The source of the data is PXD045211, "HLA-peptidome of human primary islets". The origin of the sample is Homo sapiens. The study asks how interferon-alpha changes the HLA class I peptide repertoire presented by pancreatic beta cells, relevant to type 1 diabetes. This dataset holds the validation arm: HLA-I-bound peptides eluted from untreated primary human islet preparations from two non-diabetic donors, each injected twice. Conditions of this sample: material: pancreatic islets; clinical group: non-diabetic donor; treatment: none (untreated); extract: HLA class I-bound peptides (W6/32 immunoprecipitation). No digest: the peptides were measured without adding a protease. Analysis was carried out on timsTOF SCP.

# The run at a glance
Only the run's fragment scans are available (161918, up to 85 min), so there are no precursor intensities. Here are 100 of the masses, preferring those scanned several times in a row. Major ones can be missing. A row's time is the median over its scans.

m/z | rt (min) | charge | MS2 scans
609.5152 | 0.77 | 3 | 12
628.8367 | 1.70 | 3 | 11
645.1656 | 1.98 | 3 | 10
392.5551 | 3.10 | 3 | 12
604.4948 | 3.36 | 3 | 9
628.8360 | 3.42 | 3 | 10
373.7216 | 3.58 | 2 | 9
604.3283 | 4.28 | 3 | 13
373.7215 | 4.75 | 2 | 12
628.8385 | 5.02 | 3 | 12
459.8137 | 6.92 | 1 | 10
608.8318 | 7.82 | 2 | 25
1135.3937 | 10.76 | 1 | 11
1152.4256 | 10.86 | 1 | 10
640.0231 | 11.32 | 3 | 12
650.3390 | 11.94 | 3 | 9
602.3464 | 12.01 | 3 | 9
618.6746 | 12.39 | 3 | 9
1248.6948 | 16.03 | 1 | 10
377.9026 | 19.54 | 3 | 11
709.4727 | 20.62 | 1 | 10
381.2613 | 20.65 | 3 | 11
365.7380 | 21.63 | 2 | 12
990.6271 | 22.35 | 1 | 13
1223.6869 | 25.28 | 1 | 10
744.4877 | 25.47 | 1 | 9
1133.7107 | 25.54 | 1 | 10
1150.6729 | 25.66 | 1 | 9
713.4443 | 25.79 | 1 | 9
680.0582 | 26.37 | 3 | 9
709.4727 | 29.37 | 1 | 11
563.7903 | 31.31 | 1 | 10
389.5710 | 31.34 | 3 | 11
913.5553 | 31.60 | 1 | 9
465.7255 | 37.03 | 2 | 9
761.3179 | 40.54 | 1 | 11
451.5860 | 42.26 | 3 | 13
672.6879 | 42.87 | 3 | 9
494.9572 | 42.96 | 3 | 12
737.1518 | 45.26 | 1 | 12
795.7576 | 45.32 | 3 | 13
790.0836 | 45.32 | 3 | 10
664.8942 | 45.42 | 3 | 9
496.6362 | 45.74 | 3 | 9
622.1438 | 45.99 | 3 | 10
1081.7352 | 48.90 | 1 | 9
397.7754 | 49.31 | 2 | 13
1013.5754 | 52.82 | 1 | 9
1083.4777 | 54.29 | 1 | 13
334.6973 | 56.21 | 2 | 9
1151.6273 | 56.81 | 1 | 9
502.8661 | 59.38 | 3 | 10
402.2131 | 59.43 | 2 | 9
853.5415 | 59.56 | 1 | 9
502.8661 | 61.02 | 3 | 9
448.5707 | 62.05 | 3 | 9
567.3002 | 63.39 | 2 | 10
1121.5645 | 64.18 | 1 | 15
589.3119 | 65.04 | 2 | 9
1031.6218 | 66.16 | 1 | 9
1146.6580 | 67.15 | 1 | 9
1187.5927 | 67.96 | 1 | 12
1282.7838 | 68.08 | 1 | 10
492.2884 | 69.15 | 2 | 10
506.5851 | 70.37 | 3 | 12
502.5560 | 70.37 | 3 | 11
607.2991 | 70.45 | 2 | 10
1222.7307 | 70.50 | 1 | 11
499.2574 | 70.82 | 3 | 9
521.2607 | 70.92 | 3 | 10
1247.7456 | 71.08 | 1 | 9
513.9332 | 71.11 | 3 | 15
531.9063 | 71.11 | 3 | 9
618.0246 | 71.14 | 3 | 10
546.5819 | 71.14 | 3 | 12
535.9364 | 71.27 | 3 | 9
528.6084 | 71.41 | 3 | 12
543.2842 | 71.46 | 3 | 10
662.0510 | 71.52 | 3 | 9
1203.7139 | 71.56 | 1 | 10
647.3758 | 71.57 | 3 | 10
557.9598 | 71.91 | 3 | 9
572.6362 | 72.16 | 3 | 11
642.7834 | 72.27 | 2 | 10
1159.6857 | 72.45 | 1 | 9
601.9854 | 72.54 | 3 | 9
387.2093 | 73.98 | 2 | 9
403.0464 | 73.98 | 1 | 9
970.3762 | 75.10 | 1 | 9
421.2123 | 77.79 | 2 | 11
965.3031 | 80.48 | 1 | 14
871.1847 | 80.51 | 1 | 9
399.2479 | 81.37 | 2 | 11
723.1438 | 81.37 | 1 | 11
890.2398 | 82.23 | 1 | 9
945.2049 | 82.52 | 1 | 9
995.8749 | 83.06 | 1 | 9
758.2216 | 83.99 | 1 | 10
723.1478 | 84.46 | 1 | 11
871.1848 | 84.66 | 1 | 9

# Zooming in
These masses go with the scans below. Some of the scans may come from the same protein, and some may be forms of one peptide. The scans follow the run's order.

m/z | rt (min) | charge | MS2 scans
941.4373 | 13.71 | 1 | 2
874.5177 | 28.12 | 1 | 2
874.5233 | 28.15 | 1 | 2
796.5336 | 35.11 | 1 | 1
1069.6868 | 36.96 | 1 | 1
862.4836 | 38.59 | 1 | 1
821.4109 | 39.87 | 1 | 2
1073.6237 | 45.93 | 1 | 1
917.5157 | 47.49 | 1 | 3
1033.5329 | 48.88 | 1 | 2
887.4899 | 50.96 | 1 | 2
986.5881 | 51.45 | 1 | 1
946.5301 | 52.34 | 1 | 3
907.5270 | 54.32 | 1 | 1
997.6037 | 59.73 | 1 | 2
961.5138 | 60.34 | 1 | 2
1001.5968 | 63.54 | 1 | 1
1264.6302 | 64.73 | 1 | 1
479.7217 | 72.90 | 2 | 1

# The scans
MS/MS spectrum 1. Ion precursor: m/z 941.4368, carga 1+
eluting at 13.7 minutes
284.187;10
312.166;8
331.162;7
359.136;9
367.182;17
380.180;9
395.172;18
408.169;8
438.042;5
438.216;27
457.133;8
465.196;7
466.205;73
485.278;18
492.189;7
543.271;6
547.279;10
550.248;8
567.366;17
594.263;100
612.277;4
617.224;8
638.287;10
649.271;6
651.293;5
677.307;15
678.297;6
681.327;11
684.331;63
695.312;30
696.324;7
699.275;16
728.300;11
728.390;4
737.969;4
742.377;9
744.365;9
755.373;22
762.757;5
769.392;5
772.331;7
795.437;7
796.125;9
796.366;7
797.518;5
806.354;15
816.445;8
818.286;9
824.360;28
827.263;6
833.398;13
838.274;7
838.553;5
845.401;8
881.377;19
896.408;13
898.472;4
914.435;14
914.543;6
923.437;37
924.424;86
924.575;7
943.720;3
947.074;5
Peaks accounted for: 395.172 [b4]; 438.216 [a5]; 466.205 [b5]; 547.279 [y5]; 594.263 [b6]; 677.307 [b7-H2O]; 678.297 [b7-NH3]; 684.331 [y6]; 695.312 [b7]; 696.324 [b7 M+1]; 755.373 [y7]; 796.366 [a8]; 806.354 [b8-H2O]; 824.360 [b8]; 923.437 [precursor-H2O]; 924.424 [precursor-NH3]
Proposed peptide: DAAHAQTEV
Probability correct: 0.99

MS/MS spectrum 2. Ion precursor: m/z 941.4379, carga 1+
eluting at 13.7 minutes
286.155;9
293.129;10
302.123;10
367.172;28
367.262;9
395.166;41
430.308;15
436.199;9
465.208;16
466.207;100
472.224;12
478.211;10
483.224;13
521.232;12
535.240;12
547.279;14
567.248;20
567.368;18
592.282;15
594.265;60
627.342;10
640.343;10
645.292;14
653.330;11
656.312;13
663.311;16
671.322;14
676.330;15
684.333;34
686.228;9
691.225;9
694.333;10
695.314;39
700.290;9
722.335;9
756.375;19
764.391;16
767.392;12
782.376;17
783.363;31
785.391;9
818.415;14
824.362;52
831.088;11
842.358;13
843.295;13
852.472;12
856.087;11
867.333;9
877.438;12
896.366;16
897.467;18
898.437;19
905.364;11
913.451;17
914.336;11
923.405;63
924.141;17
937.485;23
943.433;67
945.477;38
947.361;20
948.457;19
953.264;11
Same precursor as scan 1 and at about the same time. Shared peaks include scan 1's b4, b5, b6, b7, b8, y5 and y6.
Peaks accounted for: 367.172 [a4]; 395.166 [b4]; 466.207 [b5]; 547.279 [y5]; 594.265 [b6]; 684.333 [y6]; 695.314 [b7]; 824.362 [b8]
Proposed peptide: DAAHAQTEV
Probability correct: 0.99

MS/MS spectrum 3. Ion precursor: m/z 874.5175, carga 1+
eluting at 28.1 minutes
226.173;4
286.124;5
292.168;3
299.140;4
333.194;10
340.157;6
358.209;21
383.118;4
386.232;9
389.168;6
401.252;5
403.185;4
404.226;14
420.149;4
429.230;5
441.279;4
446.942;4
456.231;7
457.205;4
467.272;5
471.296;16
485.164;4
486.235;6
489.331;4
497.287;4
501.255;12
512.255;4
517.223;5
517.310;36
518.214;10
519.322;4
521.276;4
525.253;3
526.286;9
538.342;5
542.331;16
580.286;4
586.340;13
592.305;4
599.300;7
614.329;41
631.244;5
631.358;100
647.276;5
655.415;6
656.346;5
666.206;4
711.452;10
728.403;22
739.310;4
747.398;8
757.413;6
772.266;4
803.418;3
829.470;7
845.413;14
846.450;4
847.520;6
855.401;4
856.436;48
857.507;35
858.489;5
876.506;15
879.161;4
Peaks accounted for: 333.194 [b3]; 358.209 [y3]; 404.226 [b4]; 471.296 [y4]; 517.310 [b5]; 542.331 [y5]; 614.329 [b6-NH3]; 631.358 [b6]; 728.403 [b7]; 857.507 [precursor-NH3]
Proposed peptide: FGKALNPK
Probability correct: 0.98

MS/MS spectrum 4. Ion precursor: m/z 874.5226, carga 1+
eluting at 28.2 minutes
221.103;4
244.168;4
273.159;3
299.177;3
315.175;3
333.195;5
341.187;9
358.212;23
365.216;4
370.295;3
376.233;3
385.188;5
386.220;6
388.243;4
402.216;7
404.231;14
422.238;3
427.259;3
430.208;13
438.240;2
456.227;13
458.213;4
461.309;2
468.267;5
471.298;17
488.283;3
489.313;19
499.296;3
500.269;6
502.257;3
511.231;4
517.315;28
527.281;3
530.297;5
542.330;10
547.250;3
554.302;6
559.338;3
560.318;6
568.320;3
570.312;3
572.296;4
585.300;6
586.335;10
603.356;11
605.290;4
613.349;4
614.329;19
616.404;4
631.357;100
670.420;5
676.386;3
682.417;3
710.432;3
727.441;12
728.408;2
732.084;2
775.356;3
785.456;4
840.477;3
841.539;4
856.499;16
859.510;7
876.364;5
The same precursor as scan 3 and at about the same time. The peaks in common include scan 3's b3, b4, b5, b6, b7, y3, y4 and y5.
Peaks accounted for: 244.168 [y2]; 299.177 [int(ALN)]; 333.195 [b3]; 358.212 [y3]; 376.233 [a4]; 386.220 [b4-H2O]; 404.231 [b4]; 471.298 [y4]; 489.313 [a5]; 499.296 [b5-H2O]; 517.315 [b5]; 542.330 [y5]; 603.356 [a6]; 613.349 [b6-H2O]; 614.329 [b6-NH3]; 631.357 [b6]; 670.420 [y6]; 710.432 [y7-NH3]; 727.441 [y7]; 728.408 [b7]; 856.499 [precursor-H2O]
Proposed peptide: FGKALNPK
Probability correct: 0.99

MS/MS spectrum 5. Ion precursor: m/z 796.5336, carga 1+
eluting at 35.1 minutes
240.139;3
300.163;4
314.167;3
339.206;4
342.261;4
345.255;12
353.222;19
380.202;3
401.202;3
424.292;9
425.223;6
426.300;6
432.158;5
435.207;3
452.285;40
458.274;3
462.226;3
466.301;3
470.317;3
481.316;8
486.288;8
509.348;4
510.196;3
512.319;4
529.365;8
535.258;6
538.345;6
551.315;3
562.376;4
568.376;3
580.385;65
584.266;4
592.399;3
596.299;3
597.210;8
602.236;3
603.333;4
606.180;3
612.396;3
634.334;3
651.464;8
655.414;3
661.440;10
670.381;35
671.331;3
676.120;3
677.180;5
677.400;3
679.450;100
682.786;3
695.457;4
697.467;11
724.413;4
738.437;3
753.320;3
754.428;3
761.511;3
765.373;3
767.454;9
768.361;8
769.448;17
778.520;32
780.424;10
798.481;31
Peaks accounted for: 240.139 [int(PAA)]; 339.206 [b4]; 345.255 [y3]; 353.222 [int(PAAL)]; 424.292 [a5]; 452.285 [b5]; 481.316 [int(PAALK)]; 529.365 [y5]; 562.376 [b6-H2O]; 580.385 [b6]; 651.464 [a7]; 661.440 [b7-H2O]; 679.450 [b7]; 697.467 [y7]; 778.520 [precursor-H2O]
Proposed peptide: VPAALKVV
Probability correct: 0.99

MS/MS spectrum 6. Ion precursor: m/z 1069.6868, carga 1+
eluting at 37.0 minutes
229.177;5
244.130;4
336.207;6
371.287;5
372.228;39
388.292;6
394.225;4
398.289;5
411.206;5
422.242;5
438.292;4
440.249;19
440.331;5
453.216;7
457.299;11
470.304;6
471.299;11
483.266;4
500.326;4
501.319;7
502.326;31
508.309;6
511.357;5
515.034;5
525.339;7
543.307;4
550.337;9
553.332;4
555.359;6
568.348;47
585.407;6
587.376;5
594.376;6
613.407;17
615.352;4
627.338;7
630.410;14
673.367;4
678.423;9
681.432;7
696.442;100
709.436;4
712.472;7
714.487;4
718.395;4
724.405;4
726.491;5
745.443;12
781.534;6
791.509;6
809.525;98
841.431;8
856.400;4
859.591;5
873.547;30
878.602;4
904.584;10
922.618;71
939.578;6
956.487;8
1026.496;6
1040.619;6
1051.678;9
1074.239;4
Peaks accounted for: 244.130 [int(KD)]; 372.228 [int(KDK)]; 422.242 [b4-H2O]; 440.249 [b4]; 471.299 [int(VKDK)]; 500.326 [int(KDKK)]; 502.326 [y4]; 550.337 [b5-H2O]; 568.348 [b5]; 613.407 [y5-NH3]; 630.410 [y5]; 678.423 [b6-H2O]; 696.442 [b6]; 745.443 [y6]; 781.534 [a7]; 791.509 [b7-H2O]; 809.525 [b7]; 873.547 [y7]; 904.584 [b8-H2O]; 922.618 [b8]; 1051.678 [precursor-H2O]
Proposed peptide: PVKDKKLLE
Probability correct: 0.90

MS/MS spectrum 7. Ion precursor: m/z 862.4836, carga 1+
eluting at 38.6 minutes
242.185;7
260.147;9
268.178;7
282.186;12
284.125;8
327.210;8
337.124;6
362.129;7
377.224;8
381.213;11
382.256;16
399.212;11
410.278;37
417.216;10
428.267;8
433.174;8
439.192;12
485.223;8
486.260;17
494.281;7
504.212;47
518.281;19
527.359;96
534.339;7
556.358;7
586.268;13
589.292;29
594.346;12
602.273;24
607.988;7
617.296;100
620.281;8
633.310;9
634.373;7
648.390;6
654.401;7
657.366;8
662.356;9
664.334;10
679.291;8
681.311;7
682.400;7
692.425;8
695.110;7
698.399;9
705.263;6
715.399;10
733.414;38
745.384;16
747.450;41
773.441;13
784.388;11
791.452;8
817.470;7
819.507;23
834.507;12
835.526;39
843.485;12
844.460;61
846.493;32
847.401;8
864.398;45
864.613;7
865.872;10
Peaks accounted for: 282.186 [int(PAL)]; 410.278 [int(PALK)]; 433.174 [b4]; 504.212 [b5]; 527.359 [y5]; 617.296 [b6]; 747.450 [y7]; 844.460 [precursor-H2O]
Proposed peptide: DGYPALKV
Probability correct: 0.90
Alternative assignments: DLEKMKV (prob. 0.10)

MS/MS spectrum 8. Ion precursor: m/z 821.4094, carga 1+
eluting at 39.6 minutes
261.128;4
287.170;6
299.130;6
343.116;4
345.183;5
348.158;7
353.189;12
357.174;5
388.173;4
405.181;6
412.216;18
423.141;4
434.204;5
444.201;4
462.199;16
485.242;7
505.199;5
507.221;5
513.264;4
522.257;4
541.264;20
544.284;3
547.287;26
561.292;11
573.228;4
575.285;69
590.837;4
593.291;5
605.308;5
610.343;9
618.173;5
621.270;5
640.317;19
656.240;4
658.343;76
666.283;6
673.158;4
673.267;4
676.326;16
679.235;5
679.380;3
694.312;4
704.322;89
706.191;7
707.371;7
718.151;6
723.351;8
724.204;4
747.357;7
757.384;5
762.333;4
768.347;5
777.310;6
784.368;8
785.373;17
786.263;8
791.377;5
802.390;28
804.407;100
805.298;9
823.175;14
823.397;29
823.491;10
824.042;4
Peaks accounted for: 261.128 [b2]; 348.158 [b3]; 357.174 [int(GGLE)]; 405.181 [b4]; 412.216 [int(PSGGL)]; 434.204 [a5]; 462.199 [b5]; 541.264 [int(PSGGLE)]; 547.287 [a6]; 561.292 [y6]; 575.285 [b6]; 658.343 [y7]; 676.326 [a7]; 704.322 [b7]
Proposed peptide: YPSGGLEV
Probability correct: 0.99

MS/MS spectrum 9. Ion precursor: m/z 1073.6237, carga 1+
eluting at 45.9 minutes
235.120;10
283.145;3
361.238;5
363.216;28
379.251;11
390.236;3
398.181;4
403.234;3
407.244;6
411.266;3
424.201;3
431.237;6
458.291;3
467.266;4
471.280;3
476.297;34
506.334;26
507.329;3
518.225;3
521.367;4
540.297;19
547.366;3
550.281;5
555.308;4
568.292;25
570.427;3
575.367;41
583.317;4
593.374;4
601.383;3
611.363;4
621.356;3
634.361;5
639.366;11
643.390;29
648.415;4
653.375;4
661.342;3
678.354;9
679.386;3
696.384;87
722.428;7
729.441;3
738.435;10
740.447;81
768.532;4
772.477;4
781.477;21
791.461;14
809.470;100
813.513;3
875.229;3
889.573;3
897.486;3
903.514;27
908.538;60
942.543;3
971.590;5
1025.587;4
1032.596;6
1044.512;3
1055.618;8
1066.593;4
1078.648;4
Peaks accounted for: 235.120 [int(PH)]; 363.216 [int(PHK)]; 379.251 [int(HKL)]; 398.181 [int(YPH)]; 403.234 [a4]; 431.237 [b4]; 476.297 [int(PHKL)]; 506.334 [y4]; 507.329 [y4 M+1]; 540.297 [a5]; 550.281 [b5-H2O]; 568.292 [b5]; 575.367 [int(PHKLV)]; 643.390 [y5]; 696.384 [b6]; 740.447 [y6]; 781.477 [a7]; 791.461 [b7-H2O]; 809.470 [b7]; 903.514 [y7]; 908.538 [b8]; 1055.618 [precursor-H2O]
Proposed peptide: GIYPHKLVF
Probability correct: 0.99

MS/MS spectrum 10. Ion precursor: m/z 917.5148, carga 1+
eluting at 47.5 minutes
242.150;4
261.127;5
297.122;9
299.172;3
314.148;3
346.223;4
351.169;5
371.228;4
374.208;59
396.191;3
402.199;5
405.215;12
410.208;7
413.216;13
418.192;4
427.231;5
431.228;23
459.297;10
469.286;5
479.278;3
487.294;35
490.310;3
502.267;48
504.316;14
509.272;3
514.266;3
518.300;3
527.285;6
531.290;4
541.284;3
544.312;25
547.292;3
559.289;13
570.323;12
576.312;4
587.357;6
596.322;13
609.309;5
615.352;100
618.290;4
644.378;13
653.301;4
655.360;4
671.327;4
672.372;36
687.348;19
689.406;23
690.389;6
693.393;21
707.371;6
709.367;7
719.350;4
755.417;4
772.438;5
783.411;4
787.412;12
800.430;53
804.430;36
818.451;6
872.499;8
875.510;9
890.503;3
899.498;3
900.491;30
Peaks accounted for: 242.150 [int(LQ)]; 261.127 [int(PY)]; 299.172 [int(LQG)]; 314.148 [int(QGQ)]; 374.208 [b3]; 405.215 [int(YLQ)]; 413.216 [y4-H2O]; 427.231 [int(LQGQ)]; 431.228 [y4]; 459.297 [a4]; 469.286 [b4-H2O]; 487.294 [b4]; 502.267 [int(PYLQ)]; 527.285 [y5-NH3]; 544.312 [y5]; 559.289 [int(PYLQG)]; 587.357 [a5]; 615.352 [b5]; 644.378 [a6]; 672.372 [b6]; 687.348 [int(PYLQGQ)]; 707.371 [y6]; 772.438 [a7]; 783.411 [b7-NH3]; 787.412 [y7-NH3]; 800.430 [b7]; 804.430 [y7]; 899.498 [precursor-H2O]; 900.491 [precursor-NH3]
Proposed peptide: LPYLQGQV
Probability correct: 0.99

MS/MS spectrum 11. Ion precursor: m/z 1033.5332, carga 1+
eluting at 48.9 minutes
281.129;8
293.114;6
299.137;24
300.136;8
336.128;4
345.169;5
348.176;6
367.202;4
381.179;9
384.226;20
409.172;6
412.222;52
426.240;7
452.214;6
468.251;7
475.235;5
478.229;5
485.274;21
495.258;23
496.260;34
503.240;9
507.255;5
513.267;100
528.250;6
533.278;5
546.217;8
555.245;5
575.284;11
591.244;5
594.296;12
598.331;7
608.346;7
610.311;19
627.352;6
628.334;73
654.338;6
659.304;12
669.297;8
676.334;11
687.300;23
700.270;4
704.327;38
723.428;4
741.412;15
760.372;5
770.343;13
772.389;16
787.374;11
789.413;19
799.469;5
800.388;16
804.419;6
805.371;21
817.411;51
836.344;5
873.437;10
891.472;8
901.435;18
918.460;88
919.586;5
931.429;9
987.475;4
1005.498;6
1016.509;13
Peaks accounted for: 281.129 [int(PSN-H2O)]; 293.114 [b2]; 299.137 [int(PSN)]; 300.136 [int(PSN) M+1]; 412.222 [int(IPSN)]; 426.240 [y4-H2O]; 513.267 [y5-H2O]; 628.334 [y6]; 676.334 [a6]; 687.300 [b6-NH3]; 704.327 [b6]; 741.412 [y7]; 789.413 [a7]; 800.388 [b7-NH3]; 817.411 [b7]; 901.435 [b8-NH3]; 918.460 [b8]
Proposed peptide: YEIPSNLTP
Probability correct: 0.99

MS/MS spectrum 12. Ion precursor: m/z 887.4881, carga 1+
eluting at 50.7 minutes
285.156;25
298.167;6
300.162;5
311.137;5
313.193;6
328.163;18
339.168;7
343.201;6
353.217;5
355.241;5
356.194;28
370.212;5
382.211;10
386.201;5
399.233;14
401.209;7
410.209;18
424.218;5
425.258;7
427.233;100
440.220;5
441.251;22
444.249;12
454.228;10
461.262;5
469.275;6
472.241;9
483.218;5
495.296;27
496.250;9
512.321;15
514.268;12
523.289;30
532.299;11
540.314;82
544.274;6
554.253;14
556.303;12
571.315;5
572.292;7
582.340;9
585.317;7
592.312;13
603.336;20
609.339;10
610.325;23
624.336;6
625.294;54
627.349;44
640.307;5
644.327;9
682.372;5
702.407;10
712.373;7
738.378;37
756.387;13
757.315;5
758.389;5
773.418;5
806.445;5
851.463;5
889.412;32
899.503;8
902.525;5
Peaks accounted for: 285.156 [b3]; 313.193 [int(AVAA)]; 339.168 [b4-NH3]; 343.201 [int(AALS)]; 355.241 [int(VAAL)]; 356.194 [b4]; 399.233 [a5]; 401.209 [int(ALSE)]; 410.209 [b5-NH3]; 427.233 [b5]; 461.262 [y4]; 512.321 [a6]; 523.289 [b6-NH3]; 532.299 [y5]; 540.314 [b6]; 585.317 [y6-H2O]; 603.336 [y6]; 609.339 [b7-H2O]; 610.325 [b7-NH3]; 627.349 [b7]; 702.407 [y7]; 738.378 [b8-H2O]; 756.387 [b8]
Proposed peptide: NAVAALSEI
Probability correct: 0.99

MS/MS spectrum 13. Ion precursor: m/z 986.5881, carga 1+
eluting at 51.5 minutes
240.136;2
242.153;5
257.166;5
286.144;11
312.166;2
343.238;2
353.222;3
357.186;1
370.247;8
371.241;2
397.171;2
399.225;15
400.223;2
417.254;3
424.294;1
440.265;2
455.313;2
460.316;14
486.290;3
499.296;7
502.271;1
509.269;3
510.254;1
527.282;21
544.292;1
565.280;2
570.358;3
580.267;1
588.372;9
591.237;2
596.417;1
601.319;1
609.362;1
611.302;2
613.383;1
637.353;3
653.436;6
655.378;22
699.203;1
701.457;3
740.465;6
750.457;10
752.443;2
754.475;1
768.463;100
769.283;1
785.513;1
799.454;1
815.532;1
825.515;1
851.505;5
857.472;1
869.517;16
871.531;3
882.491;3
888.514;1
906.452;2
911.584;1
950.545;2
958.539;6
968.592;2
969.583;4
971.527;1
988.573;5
Peaks accounted for: 242.153 [int(LQ)]; 257.166 [int(QK)]; 286.144 [b3]; 343.238 [int(KIT)]; 370.247 [int(LQK)]; 399.225 [b4]; 400.223 [b4 M+1]; 460.316 [y4]; 499.296 [a5]; 509.269 [b5-H2O]; 510.254 [b5-NH3]; 527.282 [b5]; 570.358 [y5-H2O]; 588.372 [y5]; 655.378 [b6]; 701.457 [y6]; 740.465 [a7]; 750.457 [b7-H2O]; 768.463 [b7]; 851.505 [b8-H2O]; 869.517 [b8]; 968.592 [precursor-H2O]
Proposed peptide: DGLLQKITV
Probability correct: 0.99

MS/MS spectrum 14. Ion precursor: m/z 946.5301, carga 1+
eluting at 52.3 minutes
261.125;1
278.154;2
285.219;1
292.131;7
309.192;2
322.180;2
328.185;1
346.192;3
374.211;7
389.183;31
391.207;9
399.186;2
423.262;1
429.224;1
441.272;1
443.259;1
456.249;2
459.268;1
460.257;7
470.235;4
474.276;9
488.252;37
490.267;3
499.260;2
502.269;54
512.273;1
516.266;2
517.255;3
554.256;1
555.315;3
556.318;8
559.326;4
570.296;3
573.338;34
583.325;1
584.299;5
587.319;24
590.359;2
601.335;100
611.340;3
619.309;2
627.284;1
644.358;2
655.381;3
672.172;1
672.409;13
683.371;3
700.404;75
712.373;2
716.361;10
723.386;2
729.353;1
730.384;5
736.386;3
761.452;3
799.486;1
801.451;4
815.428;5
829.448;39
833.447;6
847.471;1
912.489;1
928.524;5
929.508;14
Peaks accounted for: 261.125 [int(PY)]; 292.131 [int(YQ)]; 328.185 [y3-H2O]; 346.192 [y3]; 374.211 [b3]; 389.183 [int(PYQ)]; 456.249 [int(QVVE)]; 474.276 [a4]; 488.252 [int(PYQV)]; 490.267 [int(YQVV)]; 502.269 [b4]; 555.315 [y5-H2O]; 573.338 [y5]; 583.325 [b5-H2O]; 584.299 [b5-NH3]; 587.319 [int(PYQVV)]; 601.335 [b5]; 672.409 [a6]; 683.371 [b6-NH3]; 700.404 [b6]; 716.361 [int(PYQVVE)]; 736.386 [y6]; 801.451 [a7]; 815.428 [y7-H2O]; 829.448 [b7]; 833.447 [y7]; 928.524 [precursor-H2O]; 929.508 [precursor-NH3]
Proposed peptide: LPYQVVEV
Probability correct: 0.99

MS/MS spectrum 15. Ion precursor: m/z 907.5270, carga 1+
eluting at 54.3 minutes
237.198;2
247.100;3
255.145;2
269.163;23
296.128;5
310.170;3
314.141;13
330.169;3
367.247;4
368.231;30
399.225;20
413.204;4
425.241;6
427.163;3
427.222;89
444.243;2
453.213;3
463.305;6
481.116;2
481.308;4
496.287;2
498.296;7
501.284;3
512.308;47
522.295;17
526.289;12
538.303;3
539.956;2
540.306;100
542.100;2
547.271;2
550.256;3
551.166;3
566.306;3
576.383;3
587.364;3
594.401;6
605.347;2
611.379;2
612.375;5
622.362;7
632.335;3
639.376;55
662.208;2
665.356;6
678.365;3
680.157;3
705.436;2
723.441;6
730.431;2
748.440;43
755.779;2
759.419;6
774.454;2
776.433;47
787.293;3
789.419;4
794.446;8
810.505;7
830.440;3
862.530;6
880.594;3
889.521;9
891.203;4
Peaks accounted for: 269.163 [y2]; 314.141 [b3]; 330.169 [int(SEL)]; 368.231 [y3]; 399.225 [a4]; 427.222 [b4]; 463.305 [y4-H2O]; 512.308 [a5]; 522.295 [b5-H2O]; 540.306 [b5]; 594.401 [y5]; 611.379 [a6]; 639.376 [b6]; 705.436 [y6-H2O]; 723.441 [y6]; 748.440 [a7]; 776.433 [b7]; 889.521 [precursor-H2O]
Proposed peptide: PSELIVHI
Probability correct: 0.99

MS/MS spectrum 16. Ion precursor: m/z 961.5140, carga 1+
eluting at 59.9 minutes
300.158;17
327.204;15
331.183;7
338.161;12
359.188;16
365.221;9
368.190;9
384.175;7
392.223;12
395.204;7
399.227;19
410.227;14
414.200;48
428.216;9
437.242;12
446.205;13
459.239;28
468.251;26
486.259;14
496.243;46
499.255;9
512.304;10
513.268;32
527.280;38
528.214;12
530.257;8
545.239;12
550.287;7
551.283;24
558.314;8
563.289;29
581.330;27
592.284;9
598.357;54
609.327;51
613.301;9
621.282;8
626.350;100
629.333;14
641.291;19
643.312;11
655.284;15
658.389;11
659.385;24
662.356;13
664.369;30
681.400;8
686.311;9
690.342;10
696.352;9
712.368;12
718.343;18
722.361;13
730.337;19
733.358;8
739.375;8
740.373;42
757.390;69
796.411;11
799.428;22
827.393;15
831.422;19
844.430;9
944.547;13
Peaks accounted for: 300.158 [b3]; 327.204 [int(IVN)]; 399.227 [b4]; 446.205 [int(NLMS)]; 496.243 [b5-NH3]; 513.268 [b5]; 563.289 [y5]; 598.357 [a6]; 609.327 [b6-NH3]; 626.350 [b6]; 662.356 [y6]; 739.375 [b7-H2O]; 740.373 [b7-NH3]; 757.390 [b7]; 827.393 [b8-NH3]; 844.430 [b8]
Proposed peptide: GEIVNLMSV
Probability correct: 0.99

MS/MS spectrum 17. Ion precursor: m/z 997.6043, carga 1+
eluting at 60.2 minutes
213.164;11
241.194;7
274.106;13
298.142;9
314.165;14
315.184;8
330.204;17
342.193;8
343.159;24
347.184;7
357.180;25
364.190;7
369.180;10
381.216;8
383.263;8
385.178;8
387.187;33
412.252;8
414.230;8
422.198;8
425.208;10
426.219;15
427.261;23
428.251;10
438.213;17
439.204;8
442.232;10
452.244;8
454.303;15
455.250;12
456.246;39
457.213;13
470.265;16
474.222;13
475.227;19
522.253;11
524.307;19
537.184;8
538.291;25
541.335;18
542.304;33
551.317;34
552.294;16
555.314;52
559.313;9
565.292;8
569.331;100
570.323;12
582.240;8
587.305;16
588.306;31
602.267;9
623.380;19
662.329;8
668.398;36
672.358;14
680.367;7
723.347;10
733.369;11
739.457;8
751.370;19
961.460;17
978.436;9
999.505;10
Peaks accounted for: 213.164 [b2]; 330.204 [y3]; 343.159 [int(QDV)]; 357.180 [int(IQD)]; 454.303 [b4]; 456.246 [int(IQDV)]; 470.265 [int(LIQD)]; 541.335 [a5]; 551.317 [b5-H2O]; 569.331 [b5]; 668.398 [b6]; 672.358 [y6]
Proposed peptide: VLIQDVPTL
Probability correct: 0.99

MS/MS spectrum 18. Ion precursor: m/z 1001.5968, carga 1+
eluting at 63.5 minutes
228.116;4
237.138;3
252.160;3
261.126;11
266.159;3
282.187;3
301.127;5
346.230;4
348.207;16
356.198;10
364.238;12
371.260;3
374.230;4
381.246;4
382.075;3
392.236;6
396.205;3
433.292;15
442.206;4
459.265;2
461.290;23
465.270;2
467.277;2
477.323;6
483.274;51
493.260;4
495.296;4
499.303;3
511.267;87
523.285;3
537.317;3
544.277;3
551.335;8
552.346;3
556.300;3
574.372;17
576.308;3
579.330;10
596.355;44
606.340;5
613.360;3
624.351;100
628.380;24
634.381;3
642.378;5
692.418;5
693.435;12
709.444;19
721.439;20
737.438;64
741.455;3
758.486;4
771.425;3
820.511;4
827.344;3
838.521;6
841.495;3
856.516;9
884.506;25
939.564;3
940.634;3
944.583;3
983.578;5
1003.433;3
Peaks accounted for: 261.126 [b2]; 348.207 [int(PLH)]; 364.238 [int(LHI)]; 461.290 [int(PLHI)]; 477.323 [int(LHIL)]; 483.274 [a4]; 493.260 [b4-H2O]; 511.267 [b4]; 574.372 [int(PLHIL)]; 596.355 [a5]; 606.340 [b5-H2O]; 624.351 [b5]; 628.380 [y5]; 709.444 [a6]; 721.439 [int(PLHILF)]; 737.438 [b6]; 838.521 [y7]; 856.516 [a7]; 884.506 [b7]; 983.578 [precursor-H2O]
Proposed peptide: YPLHILFV
Probability correct: 0.99

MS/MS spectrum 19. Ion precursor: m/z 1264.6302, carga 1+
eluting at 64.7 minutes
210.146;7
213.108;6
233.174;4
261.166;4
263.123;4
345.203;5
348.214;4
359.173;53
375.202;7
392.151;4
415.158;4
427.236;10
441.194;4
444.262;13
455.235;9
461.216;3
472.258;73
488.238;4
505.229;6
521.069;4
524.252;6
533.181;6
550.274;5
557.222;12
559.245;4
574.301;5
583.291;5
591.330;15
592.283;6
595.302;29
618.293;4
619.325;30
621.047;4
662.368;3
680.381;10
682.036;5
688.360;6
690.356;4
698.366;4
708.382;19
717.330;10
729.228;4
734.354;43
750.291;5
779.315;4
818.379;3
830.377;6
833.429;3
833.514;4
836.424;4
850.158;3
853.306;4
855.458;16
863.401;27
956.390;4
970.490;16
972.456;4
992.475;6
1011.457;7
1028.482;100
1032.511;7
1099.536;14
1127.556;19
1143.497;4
Peaks accounted for: 359.173 [int(PNF)]; 375.202 [int(NFI)]; 392.151 [y3-H2O]; 472.258 [int(PNFI)]; 505.229 [int(IFDE)]; 557.222 [y4]; 595.302 [b5]; 619.325 [int(PNFIF)]; 708.382 [b6]; 734.354 [int(PNFIFD)]; 855.458 [b7]; 970.490 [b8]; 1011.457 [y8-NH3]; 1028.482 [y8]; 1099.536 [b9]; 1127.556 [y9]
Proposed peptide: HVPNFIFDEF
Probability correct: 0.90

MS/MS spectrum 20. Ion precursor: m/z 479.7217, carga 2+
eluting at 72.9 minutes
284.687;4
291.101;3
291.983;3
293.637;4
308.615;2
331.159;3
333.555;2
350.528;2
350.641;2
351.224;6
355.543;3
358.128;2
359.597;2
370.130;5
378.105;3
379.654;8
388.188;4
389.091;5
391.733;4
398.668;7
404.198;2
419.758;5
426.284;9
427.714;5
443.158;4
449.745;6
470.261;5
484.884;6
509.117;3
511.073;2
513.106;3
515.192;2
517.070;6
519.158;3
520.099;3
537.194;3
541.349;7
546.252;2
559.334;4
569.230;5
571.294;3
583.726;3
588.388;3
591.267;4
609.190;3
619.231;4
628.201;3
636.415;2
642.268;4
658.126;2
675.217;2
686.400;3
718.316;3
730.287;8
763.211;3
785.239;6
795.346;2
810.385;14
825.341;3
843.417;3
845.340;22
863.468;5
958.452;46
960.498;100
Peaks accounted for: none
Proposed peptide: not identified

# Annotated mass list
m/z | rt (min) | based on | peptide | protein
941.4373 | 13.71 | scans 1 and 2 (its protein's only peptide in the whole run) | DAAHAQTEV | TOMM70 (rests on one peptide)
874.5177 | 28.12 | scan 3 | FGKALNPK | ABCC3
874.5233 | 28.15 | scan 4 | FGKALNPK | ABCC3
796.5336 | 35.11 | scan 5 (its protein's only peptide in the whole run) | VPAALKVV | RPL13A (or a close relative) (rests on one peptide)
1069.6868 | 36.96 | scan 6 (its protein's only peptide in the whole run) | PVKDKKLLE | ATP5MF (rests on one peptide)
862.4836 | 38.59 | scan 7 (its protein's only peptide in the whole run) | DGYPALKV | WWC1 (rests on one peptide)
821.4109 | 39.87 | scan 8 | YPSGGLEV | TAPBP
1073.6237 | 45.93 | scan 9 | GIYPHKLVF | RPL6
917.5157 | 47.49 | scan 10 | LPYLQGQV | TAPBP
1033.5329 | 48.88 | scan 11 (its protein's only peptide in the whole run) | YEIPSNLTP | NUP133 (rests on one peptide)
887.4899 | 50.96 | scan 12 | NAVAALSEI | AP1B1 (or a close relative)
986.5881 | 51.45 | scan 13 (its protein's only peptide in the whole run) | DGLLQKITV | VWA7 (rests on one peptide)
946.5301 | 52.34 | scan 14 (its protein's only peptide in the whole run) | LPYQVVEV | PTGES2 (rests on one peptide)
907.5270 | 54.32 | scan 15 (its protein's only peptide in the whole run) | PSELIVHI | FBXO33 (rests on one peptide)
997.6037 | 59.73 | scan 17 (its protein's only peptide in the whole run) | VLIQDVPTL | GRIA4 (rests on one peptide)
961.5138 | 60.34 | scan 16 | GEIVNLMSV | ABCC3 (or a close relative)
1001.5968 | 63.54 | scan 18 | YPLHILFV | AP1B1
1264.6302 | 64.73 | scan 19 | HVPNFIFDEF | WASHC5
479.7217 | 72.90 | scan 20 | unassigned | -

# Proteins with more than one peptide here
- Scans 3, 4 and 16: 2 peptides of ATP-binding cassette sub-family C member 3 (ABCC3, O15438). These scans cover residues 407-415 and 711-718 of its 1527 residues. 1 of the peptides could also come from a close relative.
- Scans 8 and 10: 2 peptides of Tapasin (TAPBP, O15533). These scans cover residues 275-282 and 321-328 of its 448 residues.
- Scans 12 and 18: 2 peptides of AP-1 complex subunit beta-1 (AP1B1, Q10567). These scans cover residues 179-187 and 829-836 of its 949 residues. 1 of the peptides could also come from a close relative.